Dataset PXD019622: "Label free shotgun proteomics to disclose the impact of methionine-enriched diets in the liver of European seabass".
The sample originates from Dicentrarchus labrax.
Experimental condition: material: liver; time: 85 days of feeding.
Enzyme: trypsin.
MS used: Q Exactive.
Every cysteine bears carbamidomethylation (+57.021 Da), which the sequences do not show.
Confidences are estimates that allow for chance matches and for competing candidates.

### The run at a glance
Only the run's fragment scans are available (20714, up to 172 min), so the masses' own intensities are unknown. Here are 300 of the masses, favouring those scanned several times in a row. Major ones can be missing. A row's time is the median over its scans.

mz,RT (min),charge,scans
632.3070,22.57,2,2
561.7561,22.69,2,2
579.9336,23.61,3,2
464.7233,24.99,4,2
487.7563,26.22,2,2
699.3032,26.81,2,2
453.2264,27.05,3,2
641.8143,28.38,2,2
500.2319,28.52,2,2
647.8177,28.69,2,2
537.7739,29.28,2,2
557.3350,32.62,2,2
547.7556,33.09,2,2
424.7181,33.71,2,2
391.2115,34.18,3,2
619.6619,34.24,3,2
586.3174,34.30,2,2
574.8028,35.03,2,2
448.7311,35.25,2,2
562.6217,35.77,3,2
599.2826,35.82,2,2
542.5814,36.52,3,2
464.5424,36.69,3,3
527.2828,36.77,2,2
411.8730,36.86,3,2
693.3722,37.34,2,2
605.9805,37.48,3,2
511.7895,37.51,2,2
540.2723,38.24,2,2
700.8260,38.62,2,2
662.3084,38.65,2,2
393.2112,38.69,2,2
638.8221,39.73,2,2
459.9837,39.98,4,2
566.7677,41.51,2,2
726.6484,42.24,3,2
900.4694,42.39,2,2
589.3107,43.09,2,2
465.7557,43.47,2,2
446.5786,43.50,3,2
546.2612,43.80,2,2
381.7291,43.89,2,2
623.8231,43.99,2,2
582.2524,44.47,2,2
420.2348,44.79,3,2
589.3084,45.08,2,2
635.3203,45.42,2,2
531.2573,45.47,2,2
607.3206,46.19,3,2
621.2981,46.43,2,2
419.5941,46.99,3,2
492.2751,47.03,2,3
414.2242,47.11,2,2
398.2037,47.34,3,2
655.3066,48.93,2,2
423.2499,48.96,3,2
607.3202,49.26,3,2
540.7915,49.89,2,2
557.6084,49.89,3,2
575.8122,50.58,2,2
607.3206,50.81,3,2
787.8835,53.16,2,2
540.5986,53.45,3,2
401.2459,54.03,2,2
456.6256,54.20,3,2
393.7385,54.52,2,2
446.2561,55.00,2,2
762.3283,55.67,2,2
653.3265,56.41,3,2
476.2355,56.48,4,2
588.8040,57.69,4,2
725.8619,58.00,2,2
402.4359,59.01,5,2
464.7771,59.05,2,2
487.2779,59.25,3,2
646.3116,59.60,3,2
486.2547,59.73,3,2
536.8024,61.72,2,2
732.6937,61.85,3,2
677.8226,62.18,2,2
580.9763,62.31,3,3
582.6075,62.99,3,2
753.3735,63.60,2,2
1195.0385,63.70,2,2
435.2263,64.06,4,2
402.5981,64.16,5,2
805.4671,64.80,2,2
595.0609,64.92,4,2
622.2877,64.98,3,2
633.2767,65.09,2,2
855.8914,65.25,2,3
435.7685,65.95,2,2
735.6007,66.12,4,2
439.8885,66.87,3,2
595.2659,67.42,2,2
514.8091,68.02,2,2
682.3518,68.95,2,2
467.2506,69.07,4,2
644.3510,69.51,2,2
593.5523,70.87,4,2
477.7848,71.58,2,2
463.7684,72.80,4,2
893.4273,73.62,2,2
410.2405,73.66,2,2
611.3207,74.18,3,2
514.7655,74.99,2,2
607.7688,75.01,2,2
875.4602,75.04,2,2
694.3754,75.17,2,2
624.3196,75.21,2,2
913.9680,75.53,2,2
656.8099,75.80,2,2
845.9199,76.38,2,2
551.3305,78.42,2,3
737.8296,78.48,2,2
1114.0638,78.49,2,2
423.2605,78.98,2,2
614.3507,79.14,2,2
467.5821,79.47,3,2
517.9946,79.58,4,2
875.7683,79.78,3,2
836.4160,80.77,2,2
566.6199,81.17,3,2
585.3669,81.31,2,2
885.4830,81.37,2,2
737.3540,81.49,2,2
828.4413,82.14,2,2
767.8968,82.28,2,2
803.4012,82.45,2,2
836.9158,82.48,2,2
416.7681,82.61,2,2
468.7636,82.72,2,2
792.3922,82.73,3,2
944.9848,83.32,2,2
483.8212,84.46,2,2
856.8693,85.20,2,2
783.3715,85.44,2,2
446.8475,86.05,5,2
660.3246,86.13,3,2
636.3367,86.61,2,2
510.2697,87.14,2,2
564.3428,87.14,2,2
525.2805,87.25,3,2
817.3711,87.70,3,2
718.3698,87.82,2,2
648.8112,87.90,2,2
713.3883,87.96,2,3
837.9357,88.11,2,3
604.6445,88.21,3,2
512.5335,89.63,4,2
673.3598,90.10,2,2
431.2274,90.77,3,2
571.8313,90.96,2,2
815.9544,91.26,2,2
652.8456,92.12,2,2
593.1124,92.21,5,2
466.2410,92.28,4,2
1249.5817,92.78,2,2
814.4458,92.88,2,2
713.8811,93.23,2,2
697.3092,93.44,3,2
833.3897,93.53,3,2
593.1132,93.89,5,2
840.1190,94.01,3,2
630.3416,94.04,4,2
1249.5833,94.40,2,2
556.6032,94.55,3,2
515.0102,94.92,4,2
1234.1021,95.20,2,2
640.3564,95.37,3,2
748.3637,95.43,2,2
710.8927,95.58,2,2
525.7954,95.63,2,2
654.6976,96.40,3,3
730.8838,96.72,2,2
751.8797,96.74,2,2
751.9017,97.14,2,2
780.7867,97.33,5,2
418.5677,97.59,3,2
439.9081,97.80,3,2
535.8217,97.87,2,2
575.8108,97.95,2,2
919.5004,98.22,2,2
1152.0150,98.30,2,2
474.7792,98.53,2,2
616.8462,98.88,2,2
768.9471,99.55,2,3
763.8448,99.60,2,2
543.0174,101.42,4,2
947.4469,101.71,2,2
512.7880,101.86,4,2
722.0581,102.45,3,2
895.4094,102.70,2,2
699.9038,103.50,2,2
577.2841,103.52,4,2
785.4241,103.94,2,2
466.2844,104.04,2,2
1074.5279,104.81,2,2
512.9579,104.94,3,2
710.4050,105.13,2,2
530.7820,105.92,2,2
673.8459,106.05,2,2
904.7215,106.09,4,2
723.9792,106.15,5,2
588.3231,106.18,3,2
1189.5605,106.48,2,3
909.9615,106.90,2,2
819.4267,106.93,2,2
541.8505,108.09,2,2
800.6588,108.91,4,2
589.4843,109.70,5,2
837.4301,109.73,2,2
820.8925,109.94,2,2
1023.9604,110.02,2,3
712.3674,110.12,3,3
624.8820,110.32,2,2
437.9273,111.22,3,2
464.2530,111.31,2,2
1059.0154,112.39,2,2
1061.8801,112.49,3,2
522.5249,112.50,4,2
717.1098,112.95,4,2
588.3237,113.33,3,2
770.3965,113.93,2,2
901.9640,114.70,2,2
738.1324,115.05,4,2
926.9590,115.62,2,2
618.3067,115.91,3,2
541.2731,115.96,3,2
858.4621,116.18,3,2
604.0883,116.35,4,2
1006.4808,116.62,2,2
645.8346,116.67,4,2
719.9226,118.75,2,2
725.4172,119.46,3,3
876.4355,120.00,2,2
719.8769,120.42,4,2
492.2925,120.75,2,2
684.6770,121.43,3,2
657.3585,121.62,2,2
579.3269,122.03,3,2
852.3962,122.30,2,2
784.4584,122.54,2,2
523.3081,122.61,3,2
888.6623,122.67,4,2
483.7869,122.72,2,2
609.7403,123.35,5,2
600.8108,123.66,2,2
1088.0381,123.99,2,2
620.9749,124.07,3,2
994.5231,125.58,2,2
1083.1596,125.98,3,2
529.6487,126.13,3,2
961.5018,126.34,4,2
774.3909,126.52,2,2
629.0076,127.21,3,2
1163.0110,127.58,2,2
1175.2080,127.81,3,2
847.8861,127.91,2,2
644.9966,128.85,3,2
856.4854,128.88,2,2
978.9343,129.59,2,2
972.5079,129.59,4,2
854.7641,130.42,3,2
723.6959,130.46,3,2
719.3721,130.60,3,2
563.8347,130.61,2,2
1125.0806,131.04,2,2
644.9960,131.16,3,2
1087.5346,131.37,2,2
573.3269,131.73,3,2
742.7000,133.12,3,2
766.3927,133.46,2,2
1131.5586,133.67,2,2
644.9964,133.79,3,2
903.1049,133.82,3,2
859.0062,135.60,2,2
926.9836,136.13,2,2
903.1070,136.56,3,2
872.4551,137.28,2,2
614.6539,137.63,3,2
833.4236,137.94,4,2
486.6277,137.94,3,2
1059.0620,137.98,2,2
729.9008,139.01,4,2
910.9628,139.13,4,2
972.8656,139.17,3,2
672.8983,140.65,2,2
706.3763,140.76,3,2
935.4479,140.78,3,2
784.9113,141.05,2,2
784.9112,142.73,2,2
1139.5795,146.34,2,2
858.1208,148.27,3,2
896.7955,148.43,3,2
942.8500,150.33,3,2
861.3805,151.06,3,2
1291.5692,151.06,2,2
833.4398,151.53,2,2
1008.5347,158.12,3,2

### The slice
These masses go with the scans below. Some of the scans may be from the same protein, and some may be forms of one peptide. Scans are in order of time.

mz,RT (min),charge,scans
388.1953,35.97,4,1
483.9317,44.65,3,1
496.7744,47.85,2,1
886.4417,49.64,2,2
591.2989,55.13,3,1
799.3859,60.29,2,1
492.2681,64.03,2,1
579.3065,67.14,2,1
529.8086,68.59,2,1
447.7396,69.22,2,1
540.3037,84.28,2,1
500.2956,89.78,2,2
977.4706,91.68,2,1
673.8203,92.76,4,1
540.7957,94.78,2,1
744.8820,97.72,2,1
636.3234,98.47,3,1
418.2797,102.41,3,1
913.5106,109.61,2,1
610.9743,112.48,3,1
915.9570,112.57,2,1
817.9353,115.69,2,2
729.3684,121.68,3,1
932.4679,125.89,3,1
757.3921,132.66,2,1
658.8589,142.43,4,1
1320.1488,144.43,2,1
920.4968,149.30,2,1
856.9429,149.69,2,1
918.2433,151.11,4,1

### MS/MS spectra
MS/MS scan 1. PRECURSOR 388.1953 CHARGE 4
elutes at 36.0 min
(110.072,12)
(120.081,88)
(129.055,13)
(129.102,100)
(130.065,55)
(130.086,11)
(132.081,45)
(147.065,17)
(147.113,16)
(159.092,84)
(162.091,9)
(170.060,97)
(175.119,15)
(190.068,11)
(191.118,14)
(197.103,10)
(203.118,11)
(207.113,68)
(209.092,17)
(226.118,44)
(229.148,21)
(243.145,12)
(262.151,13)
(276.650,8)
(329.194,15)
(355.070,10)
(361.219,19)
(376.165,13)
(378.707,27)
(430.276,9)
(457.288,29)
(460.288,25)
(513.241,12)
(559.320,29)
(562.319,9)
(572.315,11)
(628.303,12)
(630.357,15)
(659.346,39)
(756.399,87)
Peak assignments:
ion	m/z
y1+	147.113
y4+	457.288
y4++	229.148
y5+	572.315
y6+	659.346
y7+	756.399
y7++	378.707
y1-H2O+	129.102
y1-NH3+	130.086
internal-PSDGR	513.241
immonium F	120.081
immonium W	159.092
Peptide call: WSFMNKPSDGRPK, 90%
Source protein: NADH dehydrogenase [ubiquinone] flavoprotein 1, mitochondrial (ndufv1, A0A8C4F925)

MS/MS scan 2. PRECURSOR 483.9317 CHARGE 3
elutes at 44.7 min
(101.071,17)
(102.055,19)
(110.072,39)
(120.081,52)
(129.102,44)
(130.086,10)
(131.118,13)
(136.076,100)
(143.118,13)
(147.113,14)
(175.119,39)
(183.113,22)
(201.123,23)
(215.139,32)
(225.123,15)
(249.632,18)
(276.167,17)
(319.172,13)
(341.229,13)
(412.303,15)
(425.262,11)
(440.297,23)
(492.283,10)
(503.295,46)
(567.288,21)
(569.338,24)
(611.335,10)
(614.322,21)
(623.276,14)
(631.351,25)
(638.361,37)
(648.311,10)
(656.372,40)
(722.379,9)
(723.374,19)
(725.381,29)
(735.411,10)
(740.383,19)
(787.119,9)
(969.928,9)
Peak assignments:
ion	m/z
y1+	175.119
y2+	276.167
y4+	503.295
y5+	631.351
b3+	341.229
b4+	440.297
b5+	569.338
b6+	656.372
y5-NH3+	614.322
b6-H2O+	638.361
a4+	412.303
internal-LT	215.139
immonium Q	101.071
immonium E	102.055
immonium Y	136.076
Peptide call: RALVESYQNLTR, 99%
Source protein: Abl-interactor 1a (abi1a, A0A8P4KEQ0)

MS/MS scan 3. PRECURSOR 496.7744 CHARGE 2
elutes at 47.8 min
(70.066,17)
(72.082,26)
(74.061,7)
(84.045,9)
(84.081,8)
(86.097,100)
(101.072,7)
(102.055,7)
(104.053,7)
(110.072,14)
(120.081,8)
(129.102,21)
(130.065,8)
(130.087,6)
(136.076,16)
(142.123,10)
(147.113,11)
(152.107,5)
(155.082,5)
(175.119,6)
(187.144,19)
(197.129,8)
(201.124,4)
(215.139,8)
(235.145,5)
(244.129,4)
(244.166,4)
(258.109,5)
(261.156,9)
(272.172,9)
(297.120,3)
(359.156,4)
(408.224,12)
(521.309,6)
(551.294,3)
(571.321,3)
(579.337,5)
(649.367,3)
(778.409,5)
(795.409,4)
Peak assignments:
ion	m/z
y1+	147.113
y2+	261.156
y3+	408.224
y4+	521.309
y5+	649.367
y6+	778.409
b2+	215.139
y1-H2O+	129.102
y1-NH3+	130.087
y2-NH3+	244.129
b2-H2O+	197.129
a2+	187.144
internal-EQ	258.109
internal-TEQ	359.156
immonium T	74.061
immonium E-H2O	84.045
immonium K-NH3	84.081
immonium L/I	86.097
immonium Q	101.072
immonium E	102.055
immonium F	120.081
Peptide call: LTEQIFNK, 99%
Source protein: Alanine aminotransferase 1 (si:ch211-217a12.1, A0A8C4NQU9)

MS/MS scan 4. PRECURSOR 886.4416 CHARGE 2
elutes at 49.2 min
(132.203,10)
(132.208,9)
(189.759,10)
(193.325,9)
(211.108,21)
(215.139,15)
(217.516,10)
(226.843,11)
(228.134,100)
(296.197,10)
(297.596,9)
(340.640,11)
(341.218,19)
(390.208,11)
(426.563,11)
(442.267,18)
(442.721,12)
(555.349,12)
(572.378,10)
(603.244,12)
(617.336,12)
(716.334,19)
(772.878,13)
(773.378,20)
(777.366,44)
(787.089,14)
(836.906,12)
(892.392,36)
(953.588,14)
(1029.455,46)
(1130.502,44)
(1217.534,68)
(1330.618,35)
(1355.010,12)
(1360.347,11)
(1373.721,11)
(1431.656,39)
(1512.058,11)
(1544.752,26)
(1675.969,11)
Peak assignments:
ion	m/z
y3+	390.208
y6+	617.336
y7+	777.366
y8+	892.392
y9+	1029.455
y10+	1130.502
y11+	1217.534
y12+	1330.618
y13+	1431.656
y13++	716.334
y14+	1544.752
y14++	772.878
y15++	836.906
b2+	228.134
b3+	341.218
b4+	442.267
b5+	555.349
b2-NH3+	211.108
internal-IT	215.139
y14++ isotope	773.378
Peptide call: VQITLSTHDCGGLSQR, 99%
Source protein: Pterin-4-alpha-carbinolamine dehydratase (pcbd1, A0A8C4E9V4)

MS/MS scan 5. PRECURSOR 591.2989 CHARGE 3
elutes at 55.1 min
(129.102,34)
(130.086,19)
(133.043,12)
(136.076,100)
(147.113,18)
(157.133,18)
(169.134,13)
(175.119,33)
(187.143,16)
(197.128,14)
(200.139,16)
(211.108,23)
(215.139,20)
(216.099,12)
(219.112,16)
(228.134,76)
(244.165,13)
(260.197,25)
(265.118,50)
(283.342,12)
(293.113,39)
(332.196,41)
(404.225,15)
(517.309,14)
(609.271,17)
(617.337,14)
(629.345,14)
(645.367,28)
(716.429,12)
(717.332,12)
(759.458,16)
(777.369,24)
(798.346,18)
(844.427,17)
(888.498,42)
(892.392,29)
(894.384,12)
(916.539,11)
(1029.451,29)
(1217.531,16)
Same neutral mass as scan 4, at another charge, but 6 min later. Recurring here: scan 4's b2+, y6+, y7+, y8+, y9+ and y11+.
Peak assignments:
ion	m/z
y1+	175.119
y6+	617.337
y7+	777.369
y8+	892.392
y9+	1029.451
y11+	1217.531
y11++	609.271
b2+	228.134
b2-NH3+	211.108
a2+	200.139
immonium C(cam)	133.043
Peptide call: VQITLSTHDCGGLSQR, 90%
Source protein: Pterin-4-alpha-carbinolamine dehydratase (pcbd1, A0A8C4E9V4)

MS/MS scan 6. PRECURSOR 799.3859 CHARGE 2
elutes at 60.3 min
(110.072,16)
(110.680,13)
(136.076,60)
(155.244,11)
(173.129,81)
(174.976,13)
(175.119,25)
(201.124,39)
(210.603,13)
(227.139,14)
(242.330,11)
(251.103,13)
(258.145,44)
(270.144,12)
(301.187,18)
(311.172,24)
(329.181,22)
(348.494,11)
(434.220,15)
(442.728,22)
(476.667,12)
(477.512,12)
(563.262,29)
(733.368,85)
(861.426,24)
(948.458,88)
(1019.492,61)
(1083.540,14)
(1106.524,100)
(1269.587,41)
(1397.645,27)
Peak assignments:
ion	m/z
y1+	175.119
y3+	434.220
y4+	563.262
y6+	733.368
y7+	861.426
y8+	948.458
y9+	1019.492
y10+	1106.524
y11+	1269.587
y13+	1397.645
b2+	201.124
b3+	258.145
b4+	329.181
b4-H2O+	311.172
a2+	173.129
a4+	301.187
internal-YS	251.103
immonium Y	136.076
Peptide call: SIGAYSASQGIECVR, 99%
Source protein: Alanine aminotransferase 1 (si:ch211-217a12.1, A0A8C4NQU9)

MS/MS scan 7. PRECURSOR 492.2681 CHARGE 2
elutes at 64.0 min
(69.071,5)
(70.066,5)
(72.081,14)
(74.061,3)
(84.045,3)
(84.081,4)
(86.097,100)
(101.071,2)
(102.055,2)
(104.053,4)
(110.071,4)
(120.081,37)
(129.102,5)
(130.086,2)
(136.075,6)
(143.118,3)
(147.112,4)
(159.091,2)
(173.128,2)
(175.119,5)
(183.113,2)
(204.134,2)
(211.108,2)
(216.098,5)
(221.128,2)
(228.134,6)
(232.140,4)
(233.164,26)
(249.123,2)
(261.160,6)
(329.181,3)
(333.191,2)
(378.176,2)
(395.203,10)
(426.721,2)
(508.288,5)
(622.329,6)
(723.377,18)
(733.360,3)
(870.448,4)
Peak assignments:
ion	m/z
y1+	175.119
y2+	232.140
y3+	395.203
y4+	508.288
y5+	622.329
y6+	723.377
y7+	870.448
b2+	261.160
y3-NH3+	378.176
y7-H2O++	426.721
a2+	233.164
internal-TN	216.098
internal-FT-CO	221.128
internal-NL	228.134
internal-FT	249.123
internal-TNL	329.181
immonium T	74.061
immonium L/I	86.097
immonium F	120.081
immonium Y	136.075
Peptide call: IFTNLYGR, 99%
Source protein: NADH dehydrogenase [ubiquinone] flavoprotein 1, mitochondrial (ndufv1, A0A8C4F925)

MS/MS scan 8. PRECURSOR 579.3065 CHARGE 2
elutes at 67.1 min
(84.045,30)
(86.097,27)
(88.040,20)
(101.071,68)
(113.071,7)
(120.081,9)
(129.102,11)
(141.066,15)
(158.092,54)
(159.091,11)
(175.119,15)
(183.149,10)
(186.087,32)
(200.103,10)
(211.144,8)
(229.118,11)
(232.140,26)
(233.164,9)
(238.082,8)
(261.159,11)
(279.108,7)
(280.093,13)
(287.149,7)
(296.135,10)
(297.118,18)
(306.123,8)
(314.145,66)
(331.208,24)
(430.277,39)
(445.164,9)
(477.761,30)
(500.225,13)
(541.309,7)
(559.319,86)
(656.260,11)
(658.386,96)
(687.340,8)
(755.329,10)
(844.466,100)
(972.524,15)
Peak assignments:
ion	m/z
y1+	175.119
y2+	232.140
y3+	331.208
y4+	430.277
y5+	559.319
y6+	658.386
y7+	844.466
y8+	972.524
b2+	186.087
b3+	314.145
b4+	500.225
y5-H2O+	541.309
y8-H2O++	477.761
b3-H2O+	296.135
b3-NH3+	297.118
a2+	158.092
internal-AQ	200.103
internal-VE	229.118
immonium E-H2O	84.045
immonium Q	101.071
immonium W	159.091
Peptide call: NAQWVEVVGR, 99%
Source protein: Pterin-4-alpha-carbinolamine dehydratase (pcbd1, A0A8C4E9V4)

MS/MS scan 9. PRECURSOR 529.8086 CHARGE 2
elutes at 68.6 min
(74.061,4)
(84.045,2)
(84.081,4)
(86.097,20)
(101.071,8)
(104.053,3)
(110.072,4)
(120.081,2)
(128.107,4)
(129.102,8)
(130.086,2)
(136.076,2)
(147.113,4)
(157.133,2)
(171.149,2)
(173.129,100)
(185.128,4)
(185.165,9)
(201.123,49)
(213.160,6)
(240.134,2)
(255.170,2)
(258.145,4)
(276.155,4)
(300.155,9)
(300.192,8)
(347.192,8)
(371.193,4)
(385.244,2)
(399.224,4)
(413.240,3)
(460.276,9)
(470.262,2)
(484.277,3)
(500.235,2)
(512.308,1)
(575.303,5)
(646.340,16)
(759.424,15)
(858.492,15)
Peak assignments:
ion	m/z
y1+	147.113
y2+	276.155
y3+	347.192
y4+	460.276
y5+	575.303
y6+	646.340
y7+	759.424
y8+	858.492
b2+	201.123
b3+	300.192
y1-H2O+	129.102
y1-NH3+	130.086
y2-H2O+	258.145
a1+	74.061
a2+	173.129
internal-LA-CO	157.133
internal-LA	185.128
internal-VL-CO	185.165
internal-VL	213.160
internal-LAD	300.155
internal-ADLA	371.193
internal-VLAD	399.224
internal-LADL	413.240
immonium E-H2O	84.045
immonium K-NH3	84.081
immonium L/I	86.097
Peptide call: TVVLADLAEK, 99%
Source protein: Alanine aminotransferase 1 (si:ch211-217a12.1, A0A8C4NQU9)

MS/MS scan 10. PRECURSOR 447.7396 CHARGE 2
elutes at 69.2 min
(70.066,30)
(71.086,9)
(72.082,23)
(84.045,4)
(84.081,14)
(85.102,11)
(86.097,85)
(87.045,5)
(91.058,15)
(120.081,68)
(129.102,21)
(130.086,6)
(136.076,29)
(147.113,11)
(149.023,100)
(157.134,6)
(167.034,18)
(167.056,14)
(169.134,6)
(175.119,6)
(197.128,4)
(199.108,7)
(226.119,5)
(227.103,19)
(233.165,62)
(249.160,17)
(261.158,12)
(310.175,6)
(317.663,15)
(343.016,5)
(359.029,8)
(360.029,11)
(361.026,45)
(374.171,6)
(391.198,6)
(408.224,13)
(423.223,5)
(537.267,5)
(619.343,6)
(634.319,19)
Peak assignments:
ion	m/z
y1+	147.113
y3+	408.224
y4+	537.267
y5++	317.663
y6++	391.198
b2+	261.158
b5+	634.319
y1-H2O+	129.102
y1-NH3+	130.086
a2+	233.165
internal-PE-CO	199.108
internal-PE	227.103
internal-FPE	374.171
immonium P	70.066
immonium E-H2O	84.045
immonium K-NH3	84.081
immonium L/I	86.097
immonium F	120.081
Peptide call: LFPEFNK, 99%
Source protein: Carboxypeptidase (ctsa, A0A8C4GTB3)

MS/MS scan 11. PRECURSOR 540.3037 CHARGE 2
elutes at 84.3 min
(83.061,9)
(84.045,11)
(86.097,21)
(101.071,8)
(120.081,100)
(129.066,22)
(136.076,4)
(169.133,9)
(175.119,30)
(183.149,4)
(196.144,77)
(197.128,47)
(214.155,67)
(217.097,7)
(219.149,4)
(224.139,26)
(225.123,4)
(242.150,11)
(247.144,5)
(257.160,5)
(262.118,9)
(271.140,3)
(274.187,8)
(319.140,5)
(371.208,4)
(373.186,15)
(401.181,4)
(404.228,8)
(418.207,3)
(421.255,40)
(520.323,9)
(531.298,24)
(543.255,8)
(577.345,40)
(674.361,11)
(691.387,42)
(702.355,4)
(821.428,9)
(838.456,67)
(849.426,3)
Peak assignments:
ion	m/z
y1+	175.119
y2+	274.187
y3+	421.255
y4+	520.323
y5+	577.345
y6+	691.387
y7+	838.456
b2+	242.150
y2-NH3+	257.160
y3-NH3+	404.228
y6-NH3+	674.361
y7-NH3+	821.428
b2-H2O+	224.139
b2-NH3+	225.123
b3-H2O+	371.208
b5-NH3+	543.255
a1+	101.071
a2+	214.155
p-H2O++	531.298
internal-VF-CO	219.149
internal-VF	247.144
internal-FN	262.118
internal-NGV	271.140
internal-FNG	319.140
internal-FNGV	418.207
immonium Q-NH3	84.045
immonium L/I	86.097
immonium F	120.081
Peptide call: QIFNGVFVR, 99%
Source protein: Large ribosomal subunit protein uL30 (RL7, E6ZIM6)

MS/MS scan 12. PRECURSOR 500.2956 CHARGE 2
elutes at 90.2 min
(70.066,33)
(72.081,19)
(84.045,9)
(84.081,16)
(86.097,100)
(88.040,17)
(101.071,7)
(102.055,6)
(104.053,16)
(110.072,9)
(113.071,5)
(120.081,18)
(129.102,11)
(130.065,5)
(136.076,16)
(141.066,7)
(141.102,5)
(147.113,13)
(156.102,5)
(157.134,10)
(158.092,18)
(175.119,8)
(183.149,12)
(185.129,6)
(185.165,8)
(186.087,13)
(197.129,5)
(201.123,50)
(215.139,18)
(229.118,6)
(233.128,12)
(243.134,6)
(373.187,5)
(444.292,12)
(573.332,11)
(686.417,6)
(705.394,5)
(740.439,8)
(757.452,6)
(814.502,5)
Peak assignments:
ion	m/z
y1+	175.119
y4+	444.292
y5+	573.332
y6+	686.417
y7+	757.452
b2+	243.134
y1-NH3+	158.092
y7-NH3+	740.439
a1+	102.055
a2+	215.139
immonium V	72.081
immonium E-H2O	84.045
immonium L/I	86.097
Peptide call: ELALEGVLR, 99%
Source protein: tRNA (32-2'-O)-methyltransferase regulator THADA (LOC127372226, A0A8P4KSA4)

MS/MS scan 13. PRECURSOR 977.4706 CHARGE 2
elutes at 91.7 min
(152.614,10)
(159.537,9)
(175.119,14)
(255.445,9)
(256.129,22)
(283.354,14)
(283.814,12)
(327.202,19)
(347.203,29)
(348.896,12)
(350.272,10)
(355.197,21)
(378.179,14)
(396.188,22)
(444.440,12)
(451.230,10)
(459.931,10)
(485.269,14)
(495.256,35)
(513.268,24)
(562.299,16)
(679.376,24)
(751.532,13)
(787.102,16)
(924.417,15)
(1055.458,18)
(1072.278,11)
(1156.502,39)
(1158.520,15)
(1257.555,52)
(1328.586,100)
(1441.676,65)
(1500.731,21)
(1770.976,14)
Peak assignments:
ion	m/z
y1+	175.119
y3+	347.203
y8+	924.417
y9+	1055.458
y10+	1156.502
y11+	1257.555
y12+	1328.586
y13+	1441.676
b3+	256.129
b6+	513.268
b5-H2O+	396.188
b6-H2O+	495.256
b8-H2O+	679.376
a6+	485.269
internal-PTGV	355.197
Peptide call: TGPTGVIATTMNNSFDTAR, 99%
Source protein: NADPH:adrenodoxin oxidoreductase, mitochondrial (fdxr, A0A8C4DV11)

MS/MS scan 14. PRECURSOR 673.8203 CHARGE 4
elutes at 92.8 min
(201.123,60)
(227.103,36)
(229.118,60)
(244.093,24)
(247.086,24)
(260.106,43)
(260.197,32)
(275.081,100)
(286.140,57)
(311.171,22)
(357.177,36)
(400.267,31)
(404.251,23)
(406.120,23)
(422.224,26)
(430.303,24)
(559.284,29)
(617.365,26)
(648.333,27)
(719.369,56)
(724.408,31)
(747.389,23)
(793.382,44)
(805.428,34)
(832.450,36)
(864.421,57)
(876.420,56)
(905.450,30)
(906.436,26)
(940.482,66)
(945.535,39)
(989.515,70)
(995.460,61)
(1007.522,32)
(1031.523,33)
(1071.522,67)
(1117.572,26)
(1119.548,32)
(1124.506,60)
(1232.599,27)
Peak assignments:
ion	m/z
y4+	422.224
y5+	559.284
y7+	793.382
y8+	864.421
y9+	995.460
y10+	1124.506
b5+	617.365
b7+	805.428
b9+	1031.523
Peptide call: KVLFEMGPEYSSTVEMASFHSTSK, 90%
Source protein: Alanine aminotransferase 1 (si:ch211-217a12.1, A0A8C4NQU9)

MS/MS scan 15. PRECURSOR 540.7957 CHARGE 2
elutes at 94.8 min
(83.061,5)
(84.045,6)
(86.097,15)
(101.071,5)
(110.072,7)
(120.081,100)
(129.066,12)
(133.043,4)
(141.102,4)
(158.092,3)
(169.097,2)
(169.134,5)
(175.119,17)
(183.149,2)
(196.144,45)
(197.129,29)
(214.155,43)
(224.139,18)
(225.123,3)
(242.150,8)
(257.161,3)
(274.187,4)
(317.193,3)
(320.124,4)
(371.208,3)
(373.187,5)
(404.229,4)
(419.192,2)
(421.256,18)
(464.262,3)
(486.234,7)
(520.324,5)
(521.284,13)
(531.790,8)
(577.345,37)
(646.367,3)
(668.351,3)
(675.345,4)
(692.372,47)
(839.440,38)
Relative to scan 11, this peptide measures about 0.98 Da heavier. Shared peaks include that scan's b2+, y1+, y2+, y3+, y4+ and y5+. Shifted by that mass: scan 11's y6+ to 692.372, y7+ to 839.440.
Peak assignments:
ion	m/z
y1+	175.119
y2+	274.187
y3+	421.256
y4+	520.324
y5+	577.345
y6+	692.372
y7+	839.440
b2+	242.150
y1-NH3+	158.092
y2-NH3+	257.161
y3-NH3+	404.229
y6-NH3+	675.345
b2-H2O+	224.139
b2-NH3+	225.123
b3-H2O+	371.208
b4-H2O+	486.234
a1+	101.071
a2+	214.155
p-H2O++	531.790
internal-FN(+0.98)G	320.124
internal-FN(+0.98)GV	419.192
immonium Q-NH3	84.045
immonium L/I	86.097
immonium F	120.081
Peptide call: QIFN(+0.98)GVFVR, 99%
Source protein: Large ribosomal subunit protein uL30 (RL7, E6ZIM6)

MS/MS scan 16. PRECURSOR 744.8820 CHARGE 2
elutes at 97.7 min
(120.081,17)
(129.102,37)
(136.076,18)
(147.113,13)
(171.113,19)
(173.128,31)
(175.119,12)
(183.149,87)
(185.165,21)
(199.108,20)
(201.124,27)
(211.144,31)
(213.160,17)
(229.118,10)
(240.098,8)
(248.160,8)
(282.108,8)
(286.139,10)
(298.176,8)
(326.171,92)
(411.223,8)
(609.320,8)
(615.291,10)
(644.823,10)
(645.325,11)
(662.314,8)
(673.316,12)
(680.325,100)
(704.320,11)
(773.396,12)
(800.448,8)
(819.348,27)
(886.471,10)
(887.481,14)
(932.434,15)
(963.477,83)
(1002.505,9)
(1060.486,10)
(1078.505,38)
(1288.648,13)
Peak assignments:
ion	m/z
y1+	147.113
y6+	680.325
y9+	963.477
y10+	1078.505
y12+	1288.648
y12++	644.823
b2+	201.124
b3+	298.176
y1-H2O+	129.102
y6-H2O+	662.314
y10-H2O+	1060.486
a2+	173.128
internal-PID	326.171
internal-PIDPSV	609.320
immonium F	120.081
y12++ isotope	645.325
Peptide call: SLPIDPSVPFDSSK, 90%
Source protein: NADPH:adrenodoxin oxidoreductase, mitochondrial (fdxr, A0A8C4DV11)

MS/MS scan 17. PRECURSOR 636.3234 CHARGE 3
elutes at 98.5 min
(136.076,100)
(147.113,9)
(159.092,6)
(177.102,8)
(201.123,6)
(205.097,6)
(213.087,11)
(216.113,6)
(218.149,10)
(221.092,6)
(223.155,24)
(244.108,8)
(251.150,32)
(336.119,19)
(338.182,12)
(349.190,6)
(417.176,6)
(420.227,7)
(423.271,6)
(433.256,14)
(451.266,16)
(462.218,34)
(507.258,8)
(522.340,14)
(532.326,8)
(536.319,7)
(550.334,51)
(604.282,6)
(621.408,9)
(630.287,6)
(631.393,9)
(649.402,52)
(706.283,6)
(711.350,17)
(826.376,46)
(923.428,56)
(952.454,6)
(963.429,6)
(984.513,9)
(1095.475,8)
Peak assignments: no ion series assigned
Peptide call: unknown

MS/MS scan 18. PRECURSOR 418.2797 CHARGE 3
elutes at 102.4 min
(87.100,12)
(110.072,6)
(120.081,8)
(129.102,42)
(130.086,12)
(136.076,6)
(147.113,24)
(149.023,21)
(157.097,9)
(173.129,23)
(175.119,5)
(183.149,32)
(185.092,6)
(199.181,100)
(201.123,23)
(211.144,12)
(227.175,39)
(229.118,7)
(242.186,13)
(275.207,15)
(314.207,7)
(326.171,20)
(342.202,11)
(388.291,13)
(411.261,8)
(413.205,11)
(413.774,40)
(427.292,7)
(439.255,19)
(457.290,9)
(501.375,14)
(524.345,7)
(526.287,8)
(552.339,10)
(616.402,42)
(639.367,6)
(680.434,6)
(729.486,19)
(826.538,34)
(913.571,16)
Peak assignments:
ion	m/z
y1+	147.113
y2+	275.207
y3+	388.291
y4+	501.375
y5+	616.402
y6+	729.486
y7+	826.538
y7++	413.774
y8+	913.571
y8++	457.290
b2+	227.175
b4+	427.292
b5+	524.345
y1-H2O+	129.102
y1-NH3+	130.086
a2+	199.181
internal-SP-CO	157.097
internal-LS-CO	173.129
internal-PI-CO	183.149
internal-SP	185.092
internal-LS	201.123
internal-PI	211.144
internal-ID	229.118
internal-LK	242.186
internal-LLS	314.207
internal-PID	326.171
internal-IDI	342.202
internal-LLSP	411.261
internal-SPID	413.205
internal-PIDI	439.255
internal-PIDIL	552.339
internal-PIDILK	680.434
Peptide call: ILLSPIDILKK, 99%
Source protein: NADPH:adrenodoxin oxidoreductase, mitochondrial (fdxr, A0A8C4DV11)

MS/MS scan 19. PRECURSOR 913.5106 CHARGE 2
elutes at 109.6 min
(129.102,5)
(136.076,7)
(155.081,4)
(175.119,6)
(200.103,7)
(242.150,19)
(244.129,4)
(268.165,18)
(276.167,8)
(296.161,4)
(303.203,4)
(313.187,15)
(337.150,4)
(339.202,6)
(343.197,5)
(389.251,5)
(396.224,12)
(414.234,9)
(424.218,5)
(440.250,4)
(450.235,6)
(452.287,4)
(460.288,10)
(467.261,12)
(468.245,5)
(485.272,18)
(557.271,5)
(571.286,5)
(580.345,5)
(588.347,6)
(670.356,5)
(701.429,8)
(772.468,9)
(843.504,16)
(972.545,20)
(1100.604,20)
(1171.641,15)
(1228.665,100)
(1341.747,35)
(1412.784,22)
Peak assignments:
ion	m/z
y1+	175.119
y2+	276.167
y3+	389.251
y4+	460.288
y5+	588.347
y6+	701.429
y7+	772.468
y8+	843.504
y9+	972.545
y10+	1100.604
y11+	1171.641
y12+	1228.665
y13+	1341.747
y14+	1412.784
b4+	414.234
b5+	485.272
b2-H2O+	155.081
b3-H2O+	268.165
b4-H2O+	396.224
b5-H2O+	467.261
b5-NH3+	468.245
b6-H2O+	580.345
internal-QA	200.103
internal-LQ	242.150
internal-LQA	313.187
internal-TLQ	343.197
Peptide call: ATLQAIGAQEAALQAITR, 99%
Source protein: MICOS complex subunit MIC60 (immt, A0A8C4DWH4)

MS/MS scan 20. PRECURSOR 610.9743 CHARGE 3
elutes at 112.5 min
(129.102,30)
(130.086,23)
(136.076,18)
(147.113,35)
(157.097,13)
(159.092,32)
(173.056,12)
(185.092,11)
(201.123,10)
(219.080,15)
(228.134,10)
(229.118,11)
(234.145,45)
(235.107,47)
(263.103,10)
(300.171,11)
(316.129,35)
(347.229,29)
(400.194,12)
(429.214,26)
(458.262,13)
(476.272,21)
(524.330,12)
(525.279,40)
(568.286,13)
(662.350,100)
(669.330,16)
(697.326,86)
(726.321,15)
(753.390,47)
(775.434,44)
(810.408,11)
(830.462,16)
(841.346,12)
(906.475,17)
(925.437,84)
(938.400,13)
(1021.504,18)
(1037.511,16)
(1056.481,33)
Peak assignments:
ion	m/z
y1+	147.113
y2+	234.145
y3+	347.229
y4+	476.272
y5+	662.350
y6+	775.434
y7+	906.475
y8+	1021.504
b2+	173.056
b4+	400.194
b6+	568.286
b7+	697.326
b8+	810.408
b9+	925.437
b10+	1056.481
y1-H2O+	129.102
y1-NH3+	130.086
y4-H2O+	458.262
a7+	669.330
internal-LS	201.123
internal-ID	229.118
internal-IW	300.171
internal-WE	316.129
internal-IWE	429.214
immonium W	159.092
Peptide call: GDARPAEIDMIWELSK, 99%
Source protein: NADH dehydrogenase [ubiquinone] flavoprotein 1, mitochondrial (ndufv1, A0A8C4F925)

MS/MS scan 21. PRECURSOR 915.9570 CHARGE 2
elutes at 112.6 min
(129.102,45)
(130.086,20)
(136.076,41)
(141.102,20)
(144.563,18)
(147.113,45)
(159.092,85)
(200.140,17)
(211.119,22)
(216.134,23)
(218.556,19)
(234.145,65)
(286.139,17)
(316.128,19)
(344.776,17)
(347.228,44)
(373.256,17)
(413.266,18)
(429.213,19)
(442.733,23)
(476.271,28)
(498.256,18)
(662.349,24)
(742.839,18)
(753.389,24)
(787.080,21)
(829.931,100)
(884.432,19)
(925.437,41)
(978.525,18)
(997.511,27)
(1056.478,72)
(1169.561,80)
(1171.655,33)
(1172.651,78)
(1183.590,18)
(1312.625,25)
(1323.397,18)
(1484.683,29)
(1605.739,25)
Same neutral mass as scan 20, at another charge and at about the same time. Shared peaks include scan 20's b9+, b10+, y1+, y2+, y3+, y4+ and y5+.
Peak assignments:
ion	m/z
y1+	147.113
y2+	234.145
y3+	347.228
y4+	476.271
y5+	662.349
y14++	829.931
b9+	925.437
b10+	1056.478
b11+	1169.561
b13+	1484.683
b13++	742.839
y1-H2O+	129.102
y1-NH3+	130.086
y2-H2O+	216.134
internal-WE	316.128
internal-IWE	429.213
immonium W	159.092
Peptide call: GDARPAEIDMIWELSK, 99%
Source protein: NADH dehydrogenase [ubiquinone] flavoprotein 1, mitochondrial (ndufv1, A0A8C4F925)

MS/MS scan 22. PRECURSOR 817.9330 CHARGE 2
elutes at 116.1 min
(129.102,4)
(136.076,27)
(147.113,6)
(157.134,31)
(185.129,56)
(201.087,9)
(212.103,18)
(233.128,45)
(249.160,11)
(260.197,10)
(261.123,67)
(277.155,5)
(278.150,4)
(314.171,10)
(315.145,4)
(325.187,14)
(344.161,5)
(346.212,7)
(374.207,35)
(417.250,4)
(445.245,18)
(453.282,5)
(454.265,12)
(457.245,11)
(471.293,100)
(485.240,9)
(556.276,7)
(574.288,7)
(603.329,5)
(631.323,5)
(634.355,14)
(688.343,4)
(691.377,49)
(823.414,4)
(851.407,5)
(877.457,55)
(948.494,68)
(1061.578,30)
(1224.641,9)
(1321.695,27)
Peak assignments:
ion	m/z
y1+	147.113
y2+	260.197
y4+	471.293
y5+	634.355
y6+	691.377
y7+	877.457
y8+	948.494
y9+	1061.578
y10+	1224.641
y11+	1321.695
b2+	185.129
b3+	314.171
b5+	574.288
y1-H2O+	129.102
y4-H2O+	453.282
y4-NH3+	454.265
b5-H2O+	556.276
a2+	157.134
internal-AE	201.087
internal-PN	212.103
internal-PY-CO	233.128
internal-YI-CO	249.160
internal-PY	261.123
internal-YI	277.155
internal-AWG	315.145
internal-PNL	325.187
internal-PYI	374.207
internal-PYIA	445.245
internal-PYIAW	631.323
internal-PYIAWG	688.343
immonium Y	136.076
Peptide call: IAEPYIAWGYPNLK, 99%
Source protein: Large ribosomal subunit protein uL30 (RL7, E6ZIM6)

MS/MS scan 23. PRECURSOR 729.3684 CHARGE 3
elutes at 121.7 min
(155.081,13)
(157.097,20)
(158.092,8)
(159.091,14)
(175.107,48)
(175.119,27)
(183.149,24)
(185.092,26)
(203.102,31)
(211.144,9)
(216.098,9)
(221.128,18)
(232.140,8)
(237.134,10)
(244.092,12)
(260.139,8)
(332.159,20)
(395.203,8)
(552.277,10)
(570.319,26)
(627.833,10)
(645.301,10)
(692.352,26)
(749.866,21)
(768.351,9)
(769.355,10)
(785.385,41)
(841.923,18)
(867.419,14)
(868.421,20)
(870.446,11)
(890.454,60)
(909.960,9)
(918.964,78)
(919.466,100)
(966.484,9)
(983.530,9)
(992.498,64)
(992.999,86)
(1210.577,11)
Compared with scan 7, this peptide measures about 1202.56 Da heavier. Recurring here: that scan's y1+, y2+, y3+ and y7+.
Peak assignments:
ion	m/z
y1+	175.119
y2+	232.140
y3+	395.203
y7+	870.446
y8+	983.530
y9++	570.319
y10++	627.833
y11++	692.352
y12++	749.866
y13++	785.385
y14++	841.923
y15++	890.454
y16++	918.964
y17++	992.498
b2+	203.102
y1-NH3+	158.092
y16-H2O++	909.960
b2-H2O+	185.092
b3-H2O+	332.159
a2+	175.107
internal-GP	155.081
internal-PL-CO	183.149
internal-PL	211.144
internal-TN	216.098
y16++ isotope	919.466
y17++ isotope	992.999
Peptide call: TTFGPLADEDRIFTNLYGR, 99%
Source protein: NADH dehydrogenase [ubiquinone] flavoprotein 1, mitochondrial (ndufv1, A0A8C4F925)

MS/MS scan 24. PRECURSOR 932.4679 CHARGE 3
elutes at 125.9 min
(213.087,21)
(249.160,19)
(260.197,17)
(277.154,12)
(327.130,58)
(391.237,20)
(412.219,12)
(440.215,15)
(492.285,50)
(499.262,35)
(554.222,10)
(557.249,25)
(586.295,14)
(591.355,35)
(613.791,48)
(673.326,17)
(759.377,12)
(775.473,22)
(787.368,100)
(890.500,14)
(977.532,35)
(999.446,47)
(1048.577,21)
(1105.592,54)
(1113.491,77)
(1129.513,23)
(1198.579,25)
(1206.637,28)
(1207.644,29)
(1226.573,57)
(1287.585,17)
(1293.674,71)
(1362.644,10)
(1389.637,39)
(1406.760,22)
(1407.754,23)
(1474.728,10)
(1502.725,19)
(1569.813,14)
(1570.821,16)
Peak assignments:
ion	m/z
y2+	260.197
y3+	391.237
y4+	492.285
y5+	591.355
y7+	775.473
y8+	890.500
y9+	977.532
y10+	1048.577
y11+	1105.592
y12+	1206.637
y13+	1293.674
y14+	1406.760
y15+	1569.813
b5+	499.262
b6+	586.295
b7+	673.326
b8+	787.368
b10+	999.446
b11+	1113.491
b11++	557.249
b12+	1226.573
b12++	613.791
b13+	1389.637
b14+	1502.725
a8+	759.377
a12+	1198.579
a14+	1474.728
internal-PD	213.087
internal-IY-CO	249.160
internal-IY	277.154
internal-NPD	327.130
internal-PDNI	440.215
y12+ isotope	1207.644
y14+ isotope	1407.754
y15+ isotope	1570.821
Peptide call: RDGGISSNPDNIYLSTGASDAIVTMLK, 99%
Source protein: Alanine aminotransferase 1 (si:ch211-217a12.1, A0A8C4NQU9)

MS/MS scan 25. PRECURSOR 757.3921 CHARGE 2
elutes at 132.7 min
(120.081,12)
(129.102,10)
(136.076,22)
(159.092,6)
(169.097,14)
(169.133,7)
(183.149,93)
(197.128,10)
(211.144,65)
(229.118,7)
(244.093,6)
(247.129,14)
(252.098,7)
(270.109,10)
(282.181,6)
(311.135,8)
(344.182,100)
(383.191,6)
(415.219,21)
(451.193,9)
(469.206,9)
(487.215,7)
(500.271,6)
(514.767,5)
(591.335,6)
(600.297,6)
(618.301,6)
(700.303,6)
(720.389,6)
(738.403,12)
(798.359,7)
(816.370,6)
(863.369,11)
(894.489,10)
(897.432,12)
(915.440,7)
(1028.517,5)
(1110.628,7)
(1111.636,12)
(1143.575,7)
Peak assignments:
ion	m/z
y2+	247.129
y3+	344.182
y4+	415.219
b5+	487.215
b6+	600.297
b8+	816.370
b9+	915.440
b10+	1028.517
y2-H2O+	229.118
b3-H2O+	311.135
b5-H2O+	469.206
b8-H2O+	798.359
b9-H2O+	897.432
internal-API	282.181
Peptide call: EAQSALDTVLAAPID, 99%
Source protein: Transducin beta-like protein 2 (A0A8C4F1F4)
Probable co-eluting peptide: WGEAGAQYVVESTGVFTTIEK, 3+, precursor 758.04. Ions: y5+ 591.335, b7+ 700.303, y6+ 738.403, b8+ 863.369, y8+ 894.489

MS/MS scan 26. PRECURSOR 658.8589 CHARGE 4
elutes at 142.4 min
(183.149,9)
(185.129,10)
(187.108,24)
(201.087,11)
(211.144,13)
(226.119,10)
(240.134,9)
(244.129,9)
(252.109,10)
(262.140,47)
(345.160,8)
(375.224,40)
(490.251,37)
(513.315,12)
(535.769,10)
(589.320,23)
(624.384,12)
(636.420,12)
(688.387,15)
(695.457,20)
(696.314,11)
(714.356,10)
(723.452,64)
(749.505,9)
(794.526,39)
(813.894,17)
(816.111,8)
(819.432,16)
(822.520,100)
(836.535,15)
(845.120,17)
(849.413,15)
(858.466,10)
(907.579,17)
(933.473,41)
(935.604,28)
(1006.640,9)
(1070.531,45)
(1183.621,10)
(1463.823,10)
Peak assignments:
ion	m/z
y2+	262.140
y3+	375.224
y4+	490.251
y5+	589.320
y6+	688.387
y7+	819.432
y8+	933.473
y9+	1070.531
y9++	535.769
y10+	1183.621
y14++	813.894
y15++	849.413
y22+++	816.111
y23+++	845.120
b2+	187.108
b5+	513.315
b7+	723.452
b8+	822.520
b9+	935.604
b10+	1006.640
y2-H2O+	244.129
b3-H2O+	240.134
a7+	695.457
a8+	794.526
internal-PL-CO	183.149
internal-LA	185.129
internal-AE	201.087
internal-PL	211.144
internal-HN	252.109
internal-NMV	345.160
Peptide call: VSAVRPLVLAAEENLHNMVVDLDK, 99%
Source protein: MICOS complex subunit MIC60 (immt, A0A8C4DWH4)

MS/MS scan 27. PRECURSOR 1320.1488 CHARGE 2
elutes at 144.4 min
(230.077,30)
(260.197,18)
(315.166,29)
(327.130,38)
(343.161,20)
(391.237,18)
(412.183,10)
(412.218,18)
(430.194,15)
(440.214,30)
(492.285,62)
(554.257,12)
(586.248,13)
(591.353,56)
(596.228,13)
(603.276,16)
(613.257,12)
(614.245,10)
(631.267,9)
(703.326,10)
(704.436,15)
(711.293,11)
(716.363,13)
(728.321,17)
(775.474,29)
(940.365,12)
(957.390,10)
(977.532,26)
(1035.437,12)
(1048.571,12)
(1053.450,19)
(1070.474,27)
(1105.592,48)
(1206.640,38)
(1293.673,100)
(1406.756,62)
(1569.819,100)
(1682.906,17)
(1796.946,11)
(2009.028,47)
Relative to scan 24, the neutral mass is about 156.10 Da lighter. The peaks in common include scan 24's y7+, y9+, y10+, y11+, y12+, y13+, y14+ and y15+. Shifted by that mass: that scan's b5+ to 343.161 (b4+ here), b6+ to 430.194 (b5+ here), b8+ to 631.267 (b7+ here), b11+ to 957.390 (b10+ here), b12+ to 1070.474 (b11+ here).
Peak assignments:
ion	m/z
y2+	260.197
y3+	391.237
y4+	492.285
y5+	591.353
y6+	704.436
y7+	775.474
y9+	977.532
y10+	1048.571
y11+	1105.592
y12+	1206.640
y13+	1293.673
y14+	1406.756
y15+	1569.819
y16+	1682.906
y17+	1796.946
y19+	2009.028
b3+	230.077
b4+	343.161
b5+	430.194
b7+	631.267
b8+	728.321
b10+	957.390
b11+	1070.474
b5-H2O+	412.183
b7-H2O+	613.257
b7-NH3+	614.245
b8-NH3+	711.293
b10-NH3+	940.365
b11-NH3+	1053.450
a4+	315.166
a7+	603.276
internal-NPD	327.130
internal-PDNI	440.214
internal-PDNIYL	716.363
Peptide call: DGGISSNPDNIYLSTGASDAIVTMLK, 99%
Source protein: Alanine aminotransferase 1 (si:ch211-217a12.1, A0A8C4NQU9)

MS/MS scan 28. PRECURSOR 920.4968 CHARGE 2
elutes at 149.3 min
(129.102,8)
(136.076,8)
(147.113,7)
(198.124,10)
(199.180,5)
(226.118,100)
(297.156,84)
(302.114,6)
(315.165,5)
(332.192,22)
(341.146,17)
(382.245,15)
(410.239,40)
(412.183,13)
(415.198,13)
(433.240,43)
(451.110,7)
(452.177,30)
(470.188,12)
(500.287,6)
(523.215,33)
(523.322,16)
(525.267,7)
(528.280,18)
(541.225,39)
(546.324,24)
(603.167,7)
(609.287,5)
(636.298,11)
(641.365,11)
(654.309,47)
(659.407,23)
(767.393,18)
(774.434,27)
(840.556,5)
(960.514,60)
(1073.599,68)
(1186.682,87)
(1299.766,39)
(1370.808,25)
Peak assignments:
ion	m/z
y1+	147.113
y3+	332.192
y4+	433.240
y5+	546.324
y6+	659.407
y7+	774.434
y8+	960.514
y9+	1073.599
y10+	1186.682
y11+	1299.766
y12+	1370.808
b4+	470.188
b5+	541.225
b6+	654.309
b7+	767.393
y1-H2O+	129.102
y3-NH3+	315.165
b4-H2O+	452.177
b5-H2O+	523.215
b6-H2O+	636.298
internal-PQ-CO	198.124
internal-PQ	226.118
internal-PQA	297.156
internal-WD	302.114
internal-DPQ	341.146
internal-PQAI	410.239
internal-DPQA	412.183
internal-IWD	415.198
internal-PQAII	523.322
internal-IIWD	528.280
Peptide call: EDPQAIIIWDILTGQK, 99%
Source protein: Eukaryotic translation initiation factor 3 subunit B (EIF3B, A0A8C4FBR0)

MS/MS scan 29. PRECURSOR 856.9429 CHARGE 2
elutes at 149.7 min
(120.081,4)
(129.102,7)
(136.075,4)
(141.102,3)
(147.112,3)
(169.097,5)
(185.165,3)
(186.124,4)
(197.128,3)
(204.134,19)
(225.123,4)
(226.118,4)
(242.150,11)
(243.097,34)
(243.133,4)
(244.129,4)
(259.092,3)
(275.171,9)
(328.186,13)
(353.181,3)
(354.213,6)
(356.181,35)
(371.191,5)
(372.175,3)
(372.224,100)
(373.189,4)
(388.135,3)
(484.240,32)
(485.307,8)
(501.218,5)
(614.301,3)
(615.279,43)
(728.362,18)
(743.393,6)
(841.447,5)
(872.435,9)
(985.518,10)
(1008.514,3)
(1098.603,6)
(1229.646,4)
Peak assignments:
ion	m/z
y1+	147.112
y2+	204.134
y3+	275.171
y4+	372.224
y5+	485.307
y7+	743.393
y8+	872.435
y9+	985.518
y10+	1098.603
y11+	1229.646
b2+	243.097
b3+	356.181
b4+	484.240
b5+	615.279
b6+	728.362
b7+	841.447
y1-H2O+	129.102
y2-H2O+	186.124
y4-H2O+	354.213
a3+	328.186
internal-PA-CO	141.102
internal-PA	169.097
internal-EL-H2O	225.123
internal-PAG	226.118
internal-LQ	242.150
internal-EL	243.133
internal-EE	259.092
internal-ELQ-H2O	353.181
internal-ELQ	371.191
internal-LEE	372.175
internal-LQM	373.189
internal-EEE	388.135
internal-LEEE	501.218
Peptide call: (+42.01)-AELQMLLEEEIPAGK, 99%
Source protein: Abl-interactor 1a (abi1a, A0A8P4KEQ0)

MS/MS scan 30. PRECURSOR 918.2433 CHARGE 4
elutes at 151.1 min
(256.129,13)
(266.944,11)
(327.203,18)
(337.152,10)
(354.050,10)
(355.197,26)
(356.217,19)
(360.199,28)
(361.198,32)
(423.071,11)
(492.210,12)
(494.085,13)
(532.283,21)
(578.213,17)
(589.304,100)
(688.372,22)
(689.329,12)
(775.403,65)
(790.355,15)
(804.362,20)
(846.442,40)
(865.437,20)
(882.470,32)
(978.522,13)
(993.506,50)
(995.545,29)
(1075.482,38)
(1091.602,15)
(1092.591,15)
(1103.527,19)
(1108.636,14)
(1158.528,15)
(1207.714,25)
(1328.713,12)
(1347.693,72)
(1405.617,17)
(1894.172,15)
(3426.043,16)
Peak assignments:
ion	m/z
y3+	360.199
y5+	532.283
y6+	589.304
y7+	688.372
y8+	775.403
y9+	846.442
y10+	993.506
y11+	1092.591
y14+	1347.693
b3+	356.217
b9+	882.470
b10+	995.545
b11+	1108.636
b12+	1207.714
b9-NH3+	865.437
b10-NH3+	978.522
b11-NH3+	1091.602
internal-PSA	256.129
internal-NLV	327.203
internal-VPSA	355.197
Peptide call: LLELGGNNAIIVFEDADLNLVVPSAVFASVGTAGQR, 90%
Source protein: Alpha-aminoadipic semialdehyde dehydrogenase (aldh7a1, A0A8P4GDB5)

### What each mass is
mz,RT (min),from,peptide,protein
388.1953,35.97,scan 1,WSFMNKPSDGRPK,ndufv1
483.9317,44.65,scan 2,RALVESYQNLTR,abi1a
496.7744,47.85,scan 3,LTEQIFNK,si:ch211-217a12.1
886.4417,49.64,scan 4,VQITLSTHDCGGLSQR,pcbd1
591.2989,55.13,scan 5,VQITLSTHDCGGLSQR,pcbd1
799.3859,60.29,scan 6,SIGAYSASQGIECVR,si:ch211-217a12.1
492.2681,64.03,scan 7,IFTNLYGR,ndufv1
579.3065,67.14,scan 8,NAQWVEVVGR,pcbd1
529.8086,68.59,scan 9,TVVLADLAEK,si:ch211-217a12.1
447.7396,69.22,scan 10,LFPEFNK,ctsa
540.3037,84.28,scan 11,QIFNGVFVR,RL7
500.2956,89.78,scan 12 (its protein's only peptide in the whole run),ELALEGVLR,tRNA (32-2'-O)-methyltransferase regulator THADA (A0A8P4KSA4) (rests on one peptide)
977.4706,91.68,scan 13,TGPTGVIATTMNNSFDTAR,fdxr
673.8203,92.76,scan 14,KVLFEMGPEYSSTVEMASFHSTSK,si:ch211-217a12.1
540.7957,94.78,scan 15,QIFN(+0.98)GVFVR,RL7
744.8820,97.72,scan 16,SLPIDPSVPFDSSK,fdxr
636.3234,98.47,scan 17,unassigned,-
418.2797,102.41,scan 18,ILLSPIDILKK,fdxr
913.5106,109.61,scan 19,ATLQAIGAQEAALQAITR,immt
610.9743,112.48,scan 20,GDARPAEIDMIWELSK,ndufv1
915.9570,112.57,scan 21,GDARPAEIDMIWELSK,ndufv1
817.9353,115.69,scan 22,IAEPYIAWGYPNLK,RL7
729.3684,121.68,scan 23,TTFGPLADEDRIFTNLYGR,ndufv1
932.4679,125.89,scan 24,RDGGISSNPDNIYLSTGASDAIVTMLK,si:ch211-217a12.1
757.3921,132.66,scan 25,EAQSALDTVLAAPID,Transducin beta-like protein 2 (A0A8C4F1F4)
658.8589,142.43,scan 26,VSAVRPLVLAAEENLHNMVVDLDK,immt
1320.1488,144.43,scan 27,DGGISSNPDNIYLSTGASDAIVTMLK,si:ch211-217a12.1
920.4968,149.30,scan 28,EDPQAIIIWDILTGQK,EIF3B
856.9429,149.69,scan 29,(+42.01)-AELQMLLEEEIPAGK,abi1a
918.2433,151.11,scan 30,LLELGGNNAIIVFEDADLNLVVPSAVFASVGTAGQR,aldh7a1

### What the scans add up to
- Scans 1, 7, 20, 21 and 23: 4 peptides of NADH dehydrogenase [ubiquinone] flavoprotein 1, mitochondrial (ndufv1, A0A8C4F925). These scans cover residues 41-59, 110-122 and 413-428 of its 472 residues.
- Scans 2 and 29: 2 peptides of Abl-interactor 1a (abi1a, A0A8P4KEQ0). These scans cover residues 2-28 of its 569 residues.
- Scans 3, 6, 9, 14, 24 and 27: 6 peptides of Alanine aminotransferase 1 (si:ch211-217a12.1, A0A8C4NQU9). These scans cover residues 172-186, 196-222, 344-367, 433-442 and 445-452 of its 549 residues.
- Scans 4, 5 and 8: 2 peptides of Pterin-4-alpha-carbinolamine dehydratase (pcbd1, A0A8C4E9V4). These scans cover residues 22-31 and 73-88 of its 102 residues.
- Scans 11, 15 and 22: 2 peptides of Large ribosomal subunit protein uL30 (RL7, E6ZIM6). These scans cover residues 113-121 and 132-145 of its 245 residues.
- Scans 13, 16 and 18: 3 peptides of NADPH:adrenodoxin oxidoreductase, mitochondrial (fdxr, A0A8C4DV11). These scans cover residues 202-212, 372-385 and 409-427 of its 497 residues.
- Scans 19 and 26: 2 peptides of MICOS complex subunit MIC60 (immt, A0A8C4DWH4). These scans cover residues 252-269 and 334-357 of its 768 residues.